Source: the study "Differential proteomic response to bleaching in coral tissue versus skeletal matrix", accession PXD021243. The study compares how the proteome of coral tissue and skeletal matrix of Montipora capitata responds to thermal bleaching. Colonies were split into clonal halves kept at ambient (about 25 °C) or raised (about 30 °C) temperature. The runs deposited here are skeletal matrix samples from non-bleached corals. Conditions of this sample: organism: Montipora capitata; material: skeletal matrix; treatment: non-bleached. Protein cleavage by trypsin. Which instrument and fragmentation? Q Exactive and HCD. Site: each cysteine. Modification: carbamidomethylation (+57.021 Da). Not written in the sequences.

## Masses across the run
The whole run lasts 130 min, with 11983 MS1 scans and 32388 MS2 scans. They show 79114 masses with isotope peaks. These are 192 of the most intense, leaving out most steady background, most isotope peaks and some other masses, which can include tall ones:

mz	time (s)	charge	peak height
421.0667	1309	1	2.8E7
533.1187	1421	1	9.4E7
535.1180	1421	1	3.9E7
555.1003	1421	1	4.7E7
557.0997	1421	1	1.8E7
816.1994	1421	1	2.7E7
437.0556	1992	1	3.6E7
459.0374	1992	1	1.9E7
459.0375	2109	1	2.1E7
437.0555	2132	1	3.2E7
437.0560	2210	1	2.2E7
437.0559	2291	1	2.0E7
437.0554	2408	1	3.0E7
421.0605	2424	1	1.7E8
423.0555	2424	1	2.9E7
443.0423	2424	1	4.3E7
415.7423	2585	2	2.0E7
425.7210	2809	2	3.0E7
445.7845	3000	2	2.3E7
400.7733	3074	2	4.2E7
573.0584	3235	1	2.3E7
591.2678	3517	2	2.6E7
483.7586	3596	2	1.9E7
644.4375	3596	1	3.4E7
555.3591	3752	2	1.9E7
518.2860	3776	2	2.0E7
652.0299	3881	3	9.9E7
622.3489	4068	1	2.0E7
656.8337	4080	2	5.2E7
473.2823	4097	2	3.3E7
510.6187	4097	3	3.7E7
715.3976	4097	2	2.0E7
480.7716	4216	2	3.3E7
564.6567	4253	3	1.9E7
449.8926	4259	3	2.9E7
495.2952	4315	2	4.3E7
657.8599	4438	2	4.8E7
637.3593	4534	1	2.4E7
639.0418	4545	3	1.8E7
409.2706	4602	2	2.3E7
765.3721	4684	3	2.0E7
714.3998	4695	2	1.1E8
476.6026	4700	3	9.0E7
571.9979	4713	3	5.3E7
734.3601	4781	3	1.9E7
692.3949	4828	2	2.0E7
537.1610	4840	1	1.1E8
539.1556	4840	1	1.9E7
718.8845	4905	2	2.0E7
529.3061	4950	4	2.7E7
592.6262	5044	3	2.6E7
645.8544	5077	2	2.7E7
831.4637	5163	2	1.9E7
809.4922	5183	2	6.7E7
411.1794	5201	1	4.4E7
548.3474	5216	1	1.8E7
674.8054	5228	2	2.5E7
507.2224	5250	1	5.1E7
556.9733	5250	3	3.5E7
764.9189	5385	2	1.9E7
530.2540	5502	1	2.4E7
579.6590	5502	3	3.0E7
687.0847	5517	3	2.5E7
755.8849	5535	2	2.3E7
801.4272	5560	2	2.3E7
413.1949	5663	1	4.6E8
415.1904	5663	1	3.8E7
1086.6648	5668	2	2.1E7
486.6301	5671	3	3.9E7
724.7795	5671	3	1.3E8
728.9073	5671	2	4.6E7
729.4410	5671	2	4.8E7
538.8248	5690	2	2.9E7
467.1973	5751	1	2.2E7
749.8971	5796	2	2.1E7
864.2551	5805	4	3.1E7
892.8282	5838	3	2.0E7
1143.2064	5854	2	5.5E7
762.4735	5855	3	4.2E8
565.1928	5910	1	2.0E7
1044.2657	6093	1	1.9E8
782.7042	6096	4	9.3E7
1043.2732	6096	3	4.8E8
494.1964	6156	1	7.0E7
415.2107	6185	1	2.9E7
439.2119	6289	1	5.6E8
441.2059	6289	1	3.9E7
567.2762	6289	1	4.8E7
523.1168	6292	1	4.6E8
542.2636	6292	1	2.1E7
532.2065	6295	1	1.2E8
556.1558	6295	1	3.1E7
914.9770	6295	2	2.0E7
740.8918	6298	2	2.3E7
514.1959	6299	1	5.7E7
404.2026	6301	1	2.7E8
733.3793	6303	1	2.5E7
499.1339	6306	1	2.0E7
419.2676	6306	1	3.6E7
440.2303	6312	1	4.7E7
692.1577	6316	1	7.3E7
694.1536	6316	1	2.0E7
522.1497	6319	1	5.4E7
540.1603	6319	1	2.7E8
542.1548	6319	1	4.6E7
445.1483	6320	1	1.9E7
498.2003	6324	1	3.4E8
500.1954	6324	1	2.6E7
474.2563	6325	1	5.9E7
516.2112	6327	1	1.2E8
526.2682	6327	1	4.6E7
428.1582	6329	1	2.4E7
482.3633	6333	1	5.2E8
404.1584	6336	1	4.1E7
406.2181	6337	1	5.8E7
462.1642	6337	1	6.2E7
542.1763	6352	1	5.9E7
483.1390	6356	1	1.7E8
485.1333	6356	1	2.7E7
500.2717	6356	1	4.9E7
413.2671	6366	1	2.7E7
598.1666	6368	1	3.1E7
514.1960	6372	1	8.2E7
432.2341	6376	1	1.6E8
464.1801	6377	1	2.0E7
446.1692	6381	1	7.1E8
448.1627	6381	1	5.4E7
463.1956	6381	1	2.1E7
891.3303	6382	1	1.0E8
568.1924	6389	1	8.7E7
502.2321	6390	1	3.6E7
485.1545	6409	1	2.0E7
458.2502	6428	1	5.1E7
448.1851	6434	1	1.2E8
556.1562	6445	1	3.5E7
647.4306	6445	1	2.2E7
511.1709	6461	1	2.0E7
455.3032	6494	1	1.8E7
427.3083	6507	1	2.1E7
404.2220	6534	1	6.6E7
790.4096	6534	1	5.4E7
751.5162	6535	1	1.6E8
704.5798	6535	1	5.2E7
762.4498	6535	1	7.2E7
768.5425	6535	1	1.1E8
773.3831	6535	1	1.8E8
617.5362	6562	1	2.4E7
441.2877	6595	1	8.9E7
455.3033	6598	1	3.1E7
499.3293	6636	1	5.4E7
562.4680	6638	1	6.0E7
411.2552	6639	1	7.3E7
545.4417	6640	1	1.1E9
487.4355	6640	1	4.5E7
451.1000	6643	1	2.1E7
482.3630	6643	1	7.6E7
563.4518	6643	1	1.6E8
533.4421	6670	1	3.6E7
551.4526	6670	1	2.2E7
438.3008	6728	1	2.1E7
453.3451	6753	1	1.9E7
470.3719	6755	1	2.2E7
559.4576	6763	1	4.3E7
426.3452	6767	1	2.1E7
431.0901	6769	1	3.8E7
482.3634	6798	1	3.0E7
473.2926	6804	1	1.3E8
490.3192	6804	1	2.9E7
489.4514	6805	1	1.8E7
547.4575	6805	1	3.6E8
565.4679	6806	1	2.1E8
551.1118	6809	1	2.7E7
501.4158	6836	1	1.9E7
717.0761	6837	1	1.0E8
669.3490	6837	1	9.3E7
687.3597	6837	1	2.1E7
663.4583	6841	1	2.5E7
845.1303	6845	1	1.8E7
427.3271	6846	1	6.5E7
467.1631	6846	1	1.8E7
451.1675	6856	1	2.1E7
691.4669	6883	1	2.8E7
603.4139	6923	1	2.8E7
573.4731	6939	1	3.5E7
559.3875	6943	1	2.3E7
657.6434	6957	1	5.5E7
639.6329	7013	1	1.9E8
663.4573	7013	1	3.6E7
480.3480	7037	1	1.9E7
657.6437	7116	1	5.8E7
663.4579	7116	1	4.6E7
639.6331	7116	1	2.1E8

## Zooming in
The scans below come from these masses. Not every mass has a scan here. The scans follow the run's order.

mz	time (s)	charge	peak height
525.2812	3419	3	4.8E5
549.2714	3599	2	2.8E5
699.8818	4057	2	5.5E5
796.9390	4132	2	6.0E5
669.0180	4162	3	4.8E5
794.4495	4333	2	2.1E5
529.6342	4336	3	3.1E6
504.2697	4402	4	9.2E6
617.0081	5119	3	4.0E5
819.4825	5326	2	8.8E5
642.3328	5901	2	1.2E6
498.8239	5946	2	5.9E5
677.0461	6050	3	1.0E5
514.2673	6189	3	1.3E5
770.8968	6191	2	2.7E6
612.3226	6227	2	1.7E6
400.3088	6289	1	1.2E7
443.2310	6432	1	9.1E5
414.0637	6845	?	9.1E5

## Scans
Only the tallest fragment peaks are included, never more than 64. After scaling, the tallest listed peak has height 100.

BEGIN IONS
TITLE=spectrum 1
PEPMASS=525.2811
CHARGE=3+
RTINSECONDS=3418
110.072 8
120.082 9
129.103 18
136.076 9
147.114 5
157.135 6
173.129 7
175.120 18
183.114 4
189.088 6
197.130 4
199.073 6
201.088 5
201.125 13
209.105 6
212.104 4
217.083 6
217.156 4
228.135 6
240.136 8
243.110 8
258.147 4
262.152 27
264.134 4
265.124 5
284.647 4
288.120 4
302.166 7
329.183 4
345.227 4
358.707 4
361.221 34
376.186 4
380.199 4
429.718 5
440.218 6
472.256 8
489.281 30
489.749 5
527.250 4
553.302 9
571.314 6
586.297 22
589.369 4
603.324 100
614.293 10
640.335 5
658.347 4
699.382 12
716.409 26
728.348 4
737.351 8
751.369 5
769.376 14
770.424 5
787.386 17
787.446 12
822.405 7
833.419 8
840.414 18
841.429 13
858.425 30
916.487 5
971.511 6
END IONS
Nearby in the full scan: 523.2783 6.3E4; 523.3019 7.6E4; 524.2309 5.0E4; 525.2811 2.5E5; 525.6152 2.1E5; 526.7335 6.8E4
Plausible peptides: {"EKAELSEALNQVSR": "confident"}
Labelled peaks:
- 175.120: y1
- 262.152: y2
- 361.221: y3
- 489.281: y4
- 603.324: y5
- 302.166: y5^2+
- 716.409: y6
- 358.707: y6^2+
- 787.446: y7
- 916.487: y8
- 258.147: b2
- 329.183: b3
- 571.314: b5
- 658.347: b6
- 787.386: b7
- 858.425: b8
- 429.718: b8^2+
- 971.511: b9
- 472.256: y4-NH3
- 586.297: y5-NH3
- 699.382: y6-NH3
- 770.424: y7-NH3
- 240.136: b2-H2O
- 440.218: b4-H2O
- 553.302: b5-H2O
- 640.335: b6-H2O
- 769.376: b7-H2O
- 840.414: b8-H2O
- 173.129: int. LS-CO
- 183.114: int. LS-H2O
- 189.088: int. SE-CO
- 199.073: int. SE-H2O
- 201.088: int. AE
- 201.125: int. LS
- 217.083: int. SE
- 228.135: int. LN
- 243.110: int. NQ
- 288.120: int. SEA

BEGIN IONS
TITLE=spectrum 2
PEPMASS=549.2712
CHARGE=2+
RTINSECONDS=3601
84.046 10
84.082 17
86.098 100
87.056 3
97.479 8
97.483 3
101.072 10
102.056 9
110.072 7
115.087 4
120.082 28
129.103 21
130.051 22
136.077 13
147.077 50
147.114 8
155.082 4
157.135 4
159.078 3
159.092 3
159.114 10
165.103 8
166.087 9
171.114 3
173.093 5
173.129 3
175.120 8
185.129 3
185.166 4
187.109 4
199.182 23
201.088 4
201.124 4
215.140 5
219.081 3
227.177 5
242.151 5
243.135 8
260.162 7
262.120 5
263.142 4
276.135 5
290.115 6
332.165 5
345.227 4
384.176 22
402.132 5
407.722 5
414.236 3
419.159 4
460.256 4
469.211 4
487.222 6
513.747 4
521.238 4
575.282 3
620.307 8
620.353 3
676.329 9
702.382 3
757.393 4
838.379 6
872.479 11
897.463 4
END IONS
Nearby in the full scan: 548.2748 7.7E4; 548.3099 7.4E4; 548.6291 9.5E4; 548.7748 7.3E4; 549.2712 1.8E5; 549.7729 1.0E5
Plausible peptides: {"FQSSAVM(ox)ALQ": "confident"}
Labelled peaks:
- 147.077: y1
- 260.162: y2
- 276.135: b2
- 521.238: b5
- 620.307: b6
- 838.379: b8
- 130.051: y1-NH3
- 242.151: y2-H2O
- 243.135: y2-NH3
- 414.236: y4-CH4SO
- 157.135: int. AL-CO
- 159.078: int. SA
- 171.114: int. AV
- 185.129: int. AL
- 219.081: int. M(ox)A
- 332.165: int. M(ox)AL
- 84.046: Q-NH3 immonium
- 86.098: L/I immonium
- 101.072: Q immonium
- 120.082: F immonium

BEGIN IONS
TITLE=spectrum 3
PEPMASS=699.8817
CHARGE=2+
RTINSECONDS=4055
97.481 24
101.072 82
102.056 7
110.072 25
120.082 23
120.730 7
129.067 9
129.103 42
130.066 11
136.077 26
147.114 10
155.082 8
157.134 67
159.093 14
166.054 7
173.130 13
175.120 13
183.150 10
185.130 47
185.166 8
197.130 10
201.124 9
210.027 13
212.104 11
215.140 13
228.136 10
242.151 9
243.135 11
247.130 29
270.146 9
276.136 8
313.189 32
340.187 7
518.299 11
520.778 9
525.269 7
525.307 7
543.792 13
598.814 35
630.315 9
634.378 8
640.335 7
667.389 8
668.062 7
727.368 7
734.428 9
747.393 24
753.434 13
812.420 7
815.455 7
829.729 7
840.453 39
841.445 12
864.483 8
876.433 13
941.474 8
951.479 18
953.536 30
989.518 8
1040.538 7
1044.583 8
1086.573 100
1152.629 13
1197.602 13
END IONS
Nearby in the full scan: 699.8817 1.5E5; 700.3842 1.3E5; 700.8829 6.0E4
Plausible peptides: {"AIQPLEGKDSILD": "confident"}
Labelled peaks:
- 247.130: y2
- 747.393: y7
- 876.433: y8
- 989.518: y9
- 1086.573: y10
- 543.792: y10^2+
- 185.130: b2
- 313.189: b3
- 1152.629: b11
- 1197.602: y11-NH3
- 598.814: y11-H2O^2+
- 157.134: a2
- 340.187: int. PLE
- 525.307: int. PLEGK
- 640.335: int. PLEGKD
- 101.072: Q immonium
- 102.056: E immonium

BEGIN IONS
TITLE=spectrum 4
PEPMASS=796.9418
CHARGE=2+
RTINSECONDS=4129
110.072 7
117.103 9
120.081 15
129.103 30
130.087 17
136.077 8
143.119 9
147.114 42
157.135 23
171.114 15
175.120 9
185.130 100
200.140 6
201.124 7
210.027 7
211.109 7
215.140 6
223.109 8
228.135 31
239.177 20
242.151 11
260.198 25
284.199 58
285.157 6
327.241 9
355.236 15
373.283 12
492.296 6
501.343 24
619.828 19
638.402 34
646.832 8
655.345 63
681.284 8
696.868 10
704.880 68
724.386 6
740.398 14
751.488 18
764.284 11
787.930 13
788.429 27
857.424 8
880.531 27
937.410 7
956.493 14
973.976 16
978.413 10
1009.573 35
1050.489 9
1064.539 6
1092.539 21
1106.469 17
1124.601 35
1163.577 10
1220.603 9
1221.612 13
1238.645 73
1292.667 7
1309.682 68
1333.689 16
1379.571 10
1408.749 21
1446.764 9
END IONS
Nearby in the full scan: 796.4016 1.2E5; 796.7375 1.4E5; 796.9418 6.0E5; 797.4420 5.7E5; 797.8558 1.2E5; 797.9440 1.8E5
Plausible peptides: {"LAVANDEELHQLLK": "confident"}
Labelled peaks:
- 147.114: y1
- 260.198: y2
- 373.283: y3
- 501.343: y4
- 638.402: y5
- 751.488: y6
- 880.531: y7
- 1009.573: y8
- 1124.601: y9
- 1238.645: y10
- 619.828: y10^2+
- 1309.682: y11
- 655.345: y11^2+
- 1408.749: y12
- 704.880: y12^2+
- 740.398: y13^2+
- 185.130: b2
- 284.199: b3
- 355.236: b4
- 1092.539: b10
- 1220.603: b11
- 1333.689: b12
- 1446.764: b13
- 129.103: y1-H2O
- 130.087: y1-NH3
- 1221.612: y10-NH3
- 1292.667: y11-NH3
- 646.832: y11-NH3^2+
- 157.135: a2
- 327.241: a4
- 1064.539: a10
- 787.930: p-H2O^2+
- 788.429: p-NH3^2+
- 143.119: int. AV-CO
- 171.114: int. AV
- 242.151: int. QL
- 285.157: int. VAN
- 492.296: int. LHQL
- 110.072: H immonium

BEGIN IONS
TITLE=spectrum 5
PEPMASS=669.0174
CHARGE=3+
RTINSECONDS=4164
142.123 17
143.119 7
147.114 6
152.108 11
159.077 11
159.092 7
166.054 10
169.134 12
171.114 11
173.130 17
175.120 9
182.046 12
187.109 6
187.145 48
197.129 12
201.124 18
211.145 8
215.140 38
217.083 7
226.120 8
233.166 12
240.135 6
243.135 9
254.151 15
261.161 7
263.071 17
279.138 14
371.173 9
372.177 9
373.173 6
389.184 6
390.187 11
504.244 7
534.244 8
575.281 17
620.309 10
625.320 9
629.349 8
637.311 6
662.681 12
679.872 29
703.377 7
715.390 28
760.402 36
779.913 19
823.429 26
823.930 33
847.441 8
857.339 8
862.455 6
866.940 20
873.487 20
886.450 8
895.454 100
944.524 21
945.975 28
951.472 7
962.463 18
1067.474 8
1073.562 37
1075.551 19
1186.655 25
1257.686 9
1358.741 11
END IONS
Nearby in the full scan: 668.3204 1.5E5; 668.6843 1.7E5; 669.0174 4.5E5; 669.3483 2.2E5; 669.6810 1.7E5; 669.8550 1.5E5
Plausible peptides: {"LTGSSEATAIEAIGKAEAER isolated at M+1": "confident"}
Labelled peaks:
- 175.120: y1
- 504.244: y4
- 575.281: y5
- 703.377: y6
- 760.402: y7
- 873.487: y8
- 944.524: y9
- 1073.562: y10
- 1186.655: y11
- 1257.686: y12
- 629.349: y12^2+
- 1358.741: y13
- 679.872: y13^2+
- 779.913: y15^2+
- 823.429: y16^2+
- 866.940: y17^2+
- 895.454: y18^2+
- 945.975: y19^2+
- 215.140: b2
- 715.390: b15^2+
- 279.138: y5-H2O^2+
- 886.450: y18-H2O^2+
- 197.129: b2-H2O
- 254.151: b3-H2O
- 187.145: a2
- 662.681: p-H2O^3+
- 143.119: int. IG-CO
- 159.077: int. TG
- 171.114: int. IG
- 217.083: int. SE
- 243.135: int. IE
- 373.173: int. EATA
- 823.930: y16^2+ isotope

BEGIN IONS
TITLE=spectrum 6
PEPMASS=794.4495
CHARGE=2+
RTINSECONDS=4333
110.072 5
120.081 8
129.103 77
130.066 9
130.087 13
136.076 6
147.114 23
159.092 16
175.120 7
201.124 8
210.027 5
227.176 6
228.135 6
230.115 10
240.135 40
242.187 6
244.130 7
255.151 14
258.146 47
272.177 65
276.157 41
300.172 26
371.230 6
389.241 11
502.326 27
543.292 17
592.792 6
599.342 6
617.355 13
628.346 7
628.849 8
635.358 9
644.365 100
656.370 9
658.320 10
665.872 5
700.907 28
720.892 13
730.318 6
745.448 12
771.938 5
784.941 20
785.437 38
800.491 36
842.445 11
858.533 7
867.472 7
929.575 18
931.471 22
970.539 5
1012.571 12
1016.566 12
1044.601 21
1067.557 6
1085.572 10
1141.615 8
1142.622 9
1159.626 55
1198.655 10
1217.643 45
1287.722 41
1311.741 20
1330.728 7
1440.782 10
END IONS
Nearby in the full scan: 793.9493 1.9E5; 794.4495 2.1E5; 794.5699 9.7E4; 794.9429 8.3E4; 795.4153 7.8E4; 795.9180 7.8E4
Plausible peptides: {"WLKDDALKDLIEK isolated at M+1": "confident"}
Labelled peaks:
- 147.114: y1
- 276.157: y2
- 389.241: y3
- 502.326: y4
- 617.355: y5
- 745.448: y6
- 858.533: y7
- 929.575: y8
- 1044.601: y9
- 1159.626: y10
- 1287.722: y11
- 644.365: y11^2+
- 700.907: y12^2+
- 300.172: b2
- 543.292: b4
- 658.320: b5
- 842.445: b7
- 970.539: b8
- 1085.572: b9
- 1198.655: b10
- 1311.741: b11
- 656.370: b11^2+
- 1440.782: b12
- 720.892: b12^2+
- 129.103: y1-H2O
- 130.087: y1-NH3
- 258.146: y2-H2O
- 371.230: y3-H2O
- 599.342: y5-H2O
- 1141.615: y10-H2O
- 635.358: y11-H2O^2+
- 1067.557: b9-H2O
- 272.177: a2
- 784.941: p-H2O^2+
- 785.437: p-NH3^2+
- 227.176: int. LI
- 242.187: int. LK
- 244.130: int. KD
- 159.092: W immonium
- 1142.622: y10-H2O isotope

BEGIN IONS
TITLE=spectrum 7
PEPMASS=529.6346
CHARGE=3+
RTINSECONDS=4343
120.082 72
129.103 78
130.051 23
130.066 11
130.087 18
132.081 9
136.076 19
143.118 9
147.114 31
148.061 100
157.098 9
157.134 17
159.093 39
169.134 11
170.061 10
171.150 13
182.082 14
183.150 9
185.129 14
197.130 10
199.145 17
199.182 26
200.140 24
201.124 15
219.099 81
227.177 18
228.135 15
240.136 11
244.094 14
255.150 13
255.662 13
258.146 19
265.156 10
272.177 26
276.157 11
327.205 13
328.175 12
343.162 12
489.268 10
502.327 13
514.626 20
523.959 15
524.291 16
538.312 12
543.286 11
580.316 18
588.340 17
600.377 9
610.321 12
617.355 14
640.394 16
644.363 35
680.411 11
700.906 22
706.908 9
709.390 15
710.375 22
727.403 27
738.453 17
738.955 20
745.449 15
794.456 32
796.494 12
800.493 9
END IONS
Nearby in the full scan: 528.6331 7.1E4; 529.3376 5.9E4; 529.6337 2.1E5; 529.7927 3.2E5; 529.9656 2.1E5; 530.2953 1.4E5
Plausible peptides: {"WLKDDALKDLIEK": "confident"}
Labelled peaks:
- 147.114: y1
- 276.157: y2
- 502.327: y4
- 617.355: y5
- 745.449: y6
- 580.316: y10^2+
- 644.363: y11^2+
- 700.906: y12^2+
- 129.103: y1-H2O
- 130.087: y1-NH3
- 258.146: y2-H2O
- 272.177: a2
- 523.959: p-NH3^3+
- 159.093: W immonium
- 524.291: p-NH3^3+ isotope

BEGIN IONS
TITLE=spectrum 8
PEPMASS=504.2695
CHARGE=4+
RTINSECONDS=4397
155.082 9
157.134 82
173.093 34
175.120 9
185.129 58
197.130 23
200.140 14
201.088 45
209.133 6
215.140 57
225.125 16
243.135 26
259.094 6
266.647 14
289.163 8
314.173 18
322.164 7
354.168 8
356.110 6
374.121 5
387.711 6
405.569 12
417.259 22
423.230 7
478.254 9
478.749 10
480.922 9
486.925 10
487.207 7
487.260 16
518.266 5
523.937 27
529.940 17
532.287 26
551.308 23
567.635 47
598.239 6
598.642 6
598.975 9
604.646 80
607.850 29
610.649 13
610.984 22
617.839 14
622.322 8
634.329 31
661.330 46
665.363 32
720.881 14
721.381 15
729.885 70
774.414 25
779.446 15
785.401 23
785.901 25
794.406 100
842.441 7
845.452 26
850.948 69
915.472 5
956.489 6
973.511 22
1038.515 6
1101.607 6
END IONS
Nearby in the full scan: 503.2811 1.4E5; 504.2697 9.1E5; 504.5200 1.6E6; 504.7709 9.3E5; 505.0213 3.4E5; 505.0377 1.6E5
Plausible peptides: {"VDAAIESQGPISADLEKNR isolated at M+1": "possible"}
Labelled peaks:
- 175.120: y1
- 289.163: y2
- 417.259: y3
- 209.133: y3^2+
- 774.414: y6
- 387.711: y6^2+
- 845.452: y7
- 423.230: y7^2+

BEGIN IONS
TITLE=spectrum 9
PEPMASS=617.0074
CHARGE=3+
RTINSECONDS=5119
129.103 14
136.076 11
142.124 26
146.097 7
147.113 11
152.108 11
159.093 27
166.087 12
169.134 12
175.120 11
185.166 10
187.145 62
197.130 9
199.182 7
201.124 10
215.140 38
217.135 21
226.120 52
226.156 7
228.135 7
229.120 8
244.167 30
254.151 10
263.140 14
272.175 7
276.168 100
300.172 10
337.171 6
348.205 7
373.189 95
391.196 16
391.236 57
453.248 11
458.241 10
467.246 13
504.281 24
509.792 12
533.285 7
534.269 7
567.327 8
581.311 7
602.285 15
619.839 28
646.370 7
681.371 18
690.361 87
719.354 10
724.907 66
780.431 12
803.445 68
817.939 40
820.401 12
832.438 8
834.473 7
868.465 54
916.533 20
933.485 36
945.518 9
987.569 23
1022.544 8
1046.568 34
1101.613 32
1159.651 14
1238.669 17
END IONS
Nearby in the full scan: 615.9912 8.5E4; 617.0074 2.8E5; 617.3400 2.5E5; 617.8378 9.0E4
Plausible peptides: {"LTGEPLHNAIIWLDTR": "confident"}
Labelled peaks:
- 175.120: y1
- 276.168: y2
- 391.196: y3
- 504.281: y4
- 690.361: y5
- 803.445: y6
- 916.533: y7
- 987.569: y8
- 1101.613: y9
- 1238.669: y10
- 619.839: y10^2+
- 724.907: y12^2+
- 817.939: y14^2+
- 868.465: y15^2+
- 215.140: b2
- 933.485: b9
- 467.246: b9^2+
- 1046.568: b10
- 1159.651: b11
- 373.189: y3-H2O
- 337.171: y5-NH3^2+
- 780.431: y13-H2O^2+
- 197.130: b2-H2O
- 254.151: b3-H2O
- 458.241: b9-H2O^2+
- 187.145: a2
- 244.167: a3
- 201.124: int. LD-CO
- 229.120: int. LD
- 272.175: int. IW-CO
- 300.172: int. IW
- 348.205: int. PLH
- 533.285: int. PLHNA
- 646.370: int. PLHNAI
- 159.093: W immonium

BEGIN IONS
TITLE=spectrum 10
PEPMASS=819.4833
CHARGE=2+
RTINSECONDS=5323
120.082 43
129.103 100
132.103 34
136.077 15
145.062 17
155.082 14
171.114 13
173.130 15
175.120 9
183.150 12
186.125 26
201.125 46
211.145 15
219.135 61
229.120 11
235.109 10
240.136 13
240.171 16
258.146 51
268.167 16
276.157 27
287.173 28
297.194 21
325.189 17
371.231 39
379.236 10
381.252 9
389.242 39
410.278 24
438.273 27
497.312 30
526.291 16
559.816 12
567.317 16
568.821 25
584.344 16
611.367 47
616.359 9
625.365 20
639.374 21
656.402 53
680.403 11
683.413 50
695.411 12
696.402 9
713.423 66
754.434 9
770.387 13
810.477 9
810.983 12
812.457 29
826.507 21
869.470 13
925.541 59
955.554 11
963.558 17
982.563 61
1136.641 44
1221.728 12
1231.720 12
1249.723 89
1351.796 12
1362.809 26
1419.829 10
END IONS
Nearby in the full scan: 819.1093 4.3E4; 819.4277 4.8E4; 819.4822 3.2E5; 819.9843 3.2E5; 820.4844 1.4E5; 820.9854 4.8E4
Plausible peptides: {"TGKPLSVELGPGILGSI": "confident"}
Labelled peaks:
- 132.103: y1
- 219.135: y2
- 276.157: y3
- 389.242: y4
- 656.402: y7
- 713.423: y8
- 826.507: y9
- 955.554: y10
- 1351.796: y14
- 287.173: b3
- 497.312: b5
- 584.344: b6
- 683.413: b7
- 812.457: b8
- 925.541: b9
- 982.563: b10
- 1136.641: b12
- 568.821: b12^2+
- 1249.723: b13
- 625.365: b13^2+
- 1362.809: b14
- 1419.829: b15
- 201.125: y2-H2O
- 258.146: y3-H2O
- 371.231: y4-H2O
- 695.411: y8-H2O
- 567.317: b6-NH3
- 559.816: b12-H2O^2+
- 1231.720: b13-H2O
- 616.359: b13-H2O^2+
- 1221.728: a13
- 810.477: p-H2O^2+
- 145.062: int. GS
- 155.082: int. GP
- 171.114: int. LG
- 183.150: int. PL-CO
- 186.125: int. GK
- 211.145: int. PL
- 229.120: int. VE
- 268.167: int. LGP
- 325.189: int. LGPG
- 381.252: int. PGIL
- 438.273: int. PGILG
- 526.291: int. PLSVE
- 639.374: int. PLSVEL
- 810.983: p-H2O^2+ isotope

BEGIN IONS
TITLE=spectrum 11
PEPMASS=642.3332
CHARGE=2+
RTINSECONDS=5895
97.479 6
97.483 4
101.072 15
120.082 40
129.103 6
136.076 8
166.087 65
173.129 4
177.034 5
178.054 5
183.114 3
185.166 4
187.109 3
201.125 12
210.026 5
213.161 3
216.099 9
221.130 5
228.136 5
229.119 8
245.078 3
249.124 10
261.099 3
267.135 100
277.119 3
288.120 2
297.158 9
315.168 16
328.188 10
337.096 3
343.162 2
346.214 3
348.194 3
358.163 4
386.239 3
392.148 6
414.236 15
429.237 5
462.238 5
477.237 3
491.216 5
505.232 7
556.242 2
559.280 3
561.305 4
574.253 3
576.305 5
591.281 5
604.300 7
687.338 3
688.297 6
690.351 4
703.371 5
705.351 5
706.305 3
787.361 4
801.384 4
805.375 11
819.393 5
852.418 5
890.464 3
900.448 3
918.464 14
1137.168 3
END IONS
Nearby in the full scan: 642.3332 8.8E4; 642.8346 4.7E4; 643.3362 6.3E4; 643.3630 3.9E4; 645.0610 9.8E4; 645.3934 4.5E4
Plausible peptides: {"VSQVFEDLVTF": "confident"}
Labelled peaks:
- 166.087: y1
- 267.135: y2
- 187.109: b2
- 315.168: b3
- 414.236: b4
- 561.305: b5
- 690.351: b6
- 805.375: b7
- 918.464: b8
- 249.124: y2-H2O
- 348.194: y3-H2O
- 576.305: y5-H2O
- 705.351: y6-H2O
- 852.418: y7-H2O
- 297.158: b3-H2O
- 787.361: b7-H2O
- 900.448: b8-H2O
- 386.239: a4
- 890.464: a8
- 173.129: int. VT-CO
- 183.114: int. VT-H2O
- 185.166: int. LV-CO
- 201.125: int. VT
- 213.161: int. LV
- 216.099: int. SQ
- 228.136: int. QV
- 229.119: int. DL
- 245.078: int. ED
- 277.119: int. FE
- 328.188: int. DLV
- 358.163: int. EDL
- 392.148: int. FED
- 429.237: int. DLVT
- 462.238: int. SQVF
- 491.216: int. VFED
- 505.232: int. FEDL
- 101.072: Q immonium
- 120.082: F immonium

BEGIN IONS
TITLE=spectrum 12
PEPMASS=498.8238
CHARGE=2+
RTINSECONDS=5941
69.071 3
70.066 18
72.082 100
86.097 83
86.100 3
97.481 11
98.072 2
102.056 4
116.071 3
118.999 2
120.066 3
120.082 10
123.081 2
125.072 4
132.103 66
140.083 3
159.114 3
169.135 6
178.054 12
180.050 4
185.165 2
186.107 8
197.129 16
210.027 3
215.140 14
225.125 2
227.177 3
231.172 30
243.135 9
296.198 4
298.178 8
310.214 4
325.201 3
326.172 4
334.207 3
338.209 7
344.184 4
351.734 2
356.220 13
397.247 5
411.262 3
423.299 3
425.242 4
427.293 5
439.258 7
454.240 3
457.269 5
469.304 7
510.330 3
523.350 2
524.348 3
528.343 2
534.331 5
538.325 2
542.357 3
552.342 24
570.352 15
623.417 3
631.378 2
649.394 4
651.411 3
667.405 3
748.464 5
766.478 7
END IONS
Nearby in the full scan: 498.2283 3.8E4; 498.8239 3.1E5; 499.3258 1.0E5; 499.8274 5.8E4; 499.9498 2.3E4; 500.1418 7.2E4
Plausible peptides: {"ELLLTPVVI": "confident"}
Labelled peaks:
- 132.103: y1
- 231.172: y2
- 427.293: y4
- 528.343: y5
- 243.135: b2
- 356.220: b3
- 469.304: b4
- 570.352: b5
- 667.405: b6
- 766.478: b7
- 510.330: y5-H2O
- 623.417: y6-H2O
- 225.125: b2-H2O
- 338.209: b3-H2O
- 552.342: b5-H2O
- 649.394: b6-H2O
- 748.464: b7-H2O
- 102.056: a1
- 215.140: a2
- 542.357: a5
- 169.135: int. PV-CO
- 197.129: int. PV
- 227.177: int. LL
- 296.198: int. PVV
- 298.178: int. TPV
- 397.247: int. TPVV
- 411.262: int. LTPV
- 70.066: P immonium
- 72.082: V immonium
- 86.097: L/I immonium

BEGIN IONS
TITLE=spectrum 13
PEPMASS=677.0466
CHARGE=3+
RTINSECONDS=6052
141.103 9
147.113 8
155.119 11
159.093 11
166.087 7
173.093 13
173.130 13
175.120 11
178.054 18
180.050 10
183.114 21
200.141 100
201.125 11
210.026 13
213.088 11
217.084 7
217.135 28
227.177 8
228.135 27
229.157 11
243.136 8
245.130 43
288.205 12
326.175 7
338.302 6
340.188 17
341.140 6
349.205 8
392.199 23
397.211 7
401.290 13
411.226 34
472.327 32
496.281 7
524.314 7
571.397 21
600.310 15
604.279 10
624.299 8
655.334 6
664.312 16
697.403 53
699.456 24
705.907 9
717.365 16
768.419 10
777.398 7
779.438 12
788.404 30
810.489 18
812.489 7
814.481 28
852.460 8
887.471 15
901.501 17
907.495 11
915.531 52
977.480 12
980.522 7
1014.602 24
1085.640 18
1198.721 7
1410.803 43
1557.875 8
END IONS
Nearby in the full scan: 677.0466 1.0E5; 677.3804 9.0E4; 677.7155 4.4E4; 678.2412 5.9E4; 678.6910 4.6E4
Plausible peptides: {"NIPFFPDLAVTDQVALLR": "confident"}
Labelled peaks:
- 175.120: y1
- 288.205: y2
- 401.290: y3
- 472.327: y4
- 571.397: y5
- 699.456: y6
- 814.481: y7
- 915.531: y8
- 1014.602: y9
- 1085.640: y10
- 1198.721: y11
- 1410.803: y13
- 705.907: y13^2+
- 1557.875: y14
- 779.438: y14^2+
- 901.501: y16^2+
- 228.135: b2
- 200.141: a2
- 173.130: int. VT-CO
- 183.114: int. VT-H2O
- 201.125: int. VT
- 213.088: int. PD
- 217.084: int. TD
- 217.135: int. PF-CO
- 227.177: int. LL
- 245.130: int. PF
- 326.175: int. PDL
- 392.199: int. PFF
- 397.211: int. PDLA
- 496.281: int. PDLAV
- 604.279: int. PFFPD
- 717.365: int. PFFPDL

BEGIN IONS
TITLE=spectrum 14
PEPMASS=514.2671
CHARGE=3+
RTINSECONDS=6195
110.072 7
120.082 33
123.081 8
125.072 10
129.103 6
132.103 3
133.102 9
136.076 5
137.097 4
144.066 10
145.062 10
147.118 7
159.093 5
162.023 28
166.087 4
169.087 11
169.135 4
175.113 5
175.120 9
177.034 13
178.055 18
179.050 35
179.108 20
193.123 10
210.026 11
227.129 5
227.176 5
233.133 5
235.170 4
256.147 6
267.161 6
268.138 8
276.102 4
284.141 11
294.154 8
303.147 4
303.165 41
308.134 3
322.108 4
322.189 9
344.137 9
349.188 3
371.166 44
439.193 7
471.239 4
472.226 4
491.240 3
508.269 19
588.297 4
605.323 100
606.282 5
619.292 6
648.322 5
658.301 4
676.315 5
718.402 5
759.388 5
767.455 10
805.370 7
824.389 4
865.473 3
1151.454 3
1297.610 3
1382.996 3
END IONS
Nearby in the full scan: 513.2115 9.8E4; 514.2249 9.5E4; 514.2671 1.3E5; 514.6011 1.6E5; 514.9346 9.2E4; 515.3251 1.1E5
Plausible peptides: {"WTIM(ox)GAFLPWFR": "probable"}
Labelled peaks:
- 175.120: y1
- 322.189: y2
- 508.269: y3
- 605.323: y4
- 303.165: y4^2+
- 718.402: y5
- 865.473: y6
- 676.315: b6
- 491.240: y3-NH3
- 588.297: y4-NH3
- 658.301: b6-H2O
- 759.388: b7-CH4SO
- 805.370: b7-H2O
- 648.322: a6
- 276.102: int. M(ox)GA
- 120.082: F immonium
- 159.093: W immonium

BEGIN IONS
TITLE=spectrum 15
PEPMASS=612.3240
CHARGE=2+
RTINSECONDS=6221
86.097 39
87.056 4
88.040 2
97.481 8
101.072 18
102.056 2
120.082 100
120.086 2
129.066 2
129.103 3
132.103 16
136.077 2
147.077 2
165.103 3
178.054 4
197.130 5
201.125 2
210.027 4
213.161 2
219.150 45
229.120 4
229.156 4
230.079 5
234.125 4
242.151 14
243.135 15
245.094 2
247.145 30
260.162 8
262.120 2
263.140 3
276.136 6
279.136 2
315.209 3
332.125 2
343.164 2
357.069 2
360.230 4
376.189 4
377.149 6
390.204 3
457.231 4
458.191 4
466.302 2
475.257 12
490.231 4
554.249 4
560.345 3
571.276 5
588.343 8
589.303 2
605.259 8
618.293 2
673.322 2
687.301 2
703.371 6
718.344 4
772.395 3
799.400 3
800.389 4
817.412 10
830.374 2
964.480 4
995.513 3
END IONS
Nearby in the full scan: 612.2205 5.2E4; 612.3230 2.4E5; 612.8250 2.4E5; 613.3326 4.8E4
Plausible peptides: {"FVIDLDNFQI": "confident"}
Labelled peaks:
- 132.103: y1
- 260.162: y2
- 247.145: b2
- 360.230: b3
- 475.257: b4
- 588.343: b5
- 703.371: b6
- 817.412: b7
- 964.480: b8
- 242.151: y2-H2O
- 243.135: y2-NH3
- 390.204: y3-NH3
- 618.293: y5-H2O
- 799.400: b7-H2O
- 800.389: b7-NH3
- 219.150: a2
- 560.345: a5
- 201.125: int. ID-CO
- 213.161: int. VI
- 229.120: int. ID
- 230.079: int. DN
- 234.125: int. NF-CO
- 262.120: int. NF
- 276.136: int. FQ
- 343.164: int. LDN
- 377.149: int. DNF
- 457.231: int. IDLD
- 458.191: int. DLDN
- 490.231: int. LDNF
- 86.097: L/I immonium
- 87.056: N immonium
- 88.040: D immonium
- 101.072: Q immonium
- 120.082: F immonium

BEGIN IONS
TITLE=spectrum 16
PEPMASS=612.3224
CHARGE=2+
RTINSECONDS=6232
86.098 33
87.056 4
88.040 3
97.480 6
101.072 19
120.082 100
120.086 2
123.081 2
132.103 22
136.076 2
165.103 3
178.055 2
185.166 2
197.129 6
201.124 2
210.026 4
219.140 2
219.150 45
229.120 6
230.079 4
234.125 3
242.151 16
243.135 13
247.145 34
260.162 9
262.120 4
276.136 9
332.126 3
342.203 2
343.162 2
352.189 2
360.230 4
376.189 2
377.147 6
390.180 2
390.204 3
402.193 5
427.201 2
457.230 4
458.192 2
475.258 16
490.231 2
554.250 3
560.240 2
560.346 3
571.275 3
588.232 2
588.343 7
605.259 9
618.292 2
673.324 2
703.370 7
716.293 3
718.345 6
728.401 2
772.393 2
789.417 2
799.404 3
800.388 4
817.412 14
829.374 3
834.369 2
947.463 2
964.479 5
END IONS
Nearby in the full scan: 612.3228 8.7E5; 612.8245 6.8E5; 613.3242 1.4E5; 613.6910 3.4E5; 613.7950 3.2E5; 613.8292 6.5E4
Same precursor as scan 15 and at about the same time. Shared peaks include scan 15's b3, b4, b5, b6, b7, b8, y1 and y2.
Plausible peptides: {"FVIDLDNFQI": "confident"}
Labelled peaks:
- 132.103: y1
- 260.162: y2
- 247.145: b2
- 360.230: b3
- 475.258: b4
- 588.343: b5
- 703.370: b6
- 817.412: b7
- 964.479: b8
- 242.151: y2-H2O
- 243.135: y2-NH3
- 390.204: y3-NH3
- 618.292: y5-H2O
- 799.404: b7-H2O
- 800.388: b7-NH3
- 947.463: b8-NH3
- 219.150: a2
- 560.346: a5
- 789.417: a7
- 201.124: int. ID-CO
- 229.120: int. ID
- 230.079: int. DN
- 234.125: int. NF-CO
- 262.120: int. NF
- 276.136: int. FQ
- 342.203: int. IDL
- 343.162: int. LDN
- 377.147: int. DNF
- 390.180: int. NFQ
- 457.230: int. IDLD
- 458.192: int. DLDN
- 490.231: int. LDNF
- 86.098: L/I immonium
- 87.056: N immonium
- 88.040: D immonium
- 101.072: Q immonium
- 120.082: F immonium

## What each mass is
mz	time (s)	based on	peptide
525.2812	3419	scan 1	EKAELSEALNQVSR
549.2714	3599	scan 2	FQSSAVM(ox)ALQ
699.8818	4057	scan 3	AIQPLEGKDSILD
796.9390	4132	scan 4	LAVANDEELHQLLK
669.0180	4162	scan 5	LTGSSEATAIEAIGKAEAER isolated at M+1
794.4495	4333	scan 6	WLKDDALKDLIEK isolated at M+1
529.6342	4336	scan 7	WLKDDALKDLIEK
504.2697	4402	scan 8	VDAAIESQGPISADLEKNR isolated at M+1 (only a guess)
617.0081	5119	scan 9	LTGEPLHNAIIWLDTR
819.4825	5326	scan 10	TGKPLSVELGPGILGSI
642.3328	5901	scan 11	VSQVFEDLVTF
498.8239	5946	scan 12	ELLLTPVVI
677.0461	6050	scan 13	NIPFFPDLAVTDQVALLR
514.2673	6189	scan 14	WTIM(ox)GAFLPWFR
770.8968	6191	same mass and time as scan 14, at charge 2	WTIM(ox)GAFLPWFR
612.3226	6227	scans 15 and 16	FVIDLDNFQI
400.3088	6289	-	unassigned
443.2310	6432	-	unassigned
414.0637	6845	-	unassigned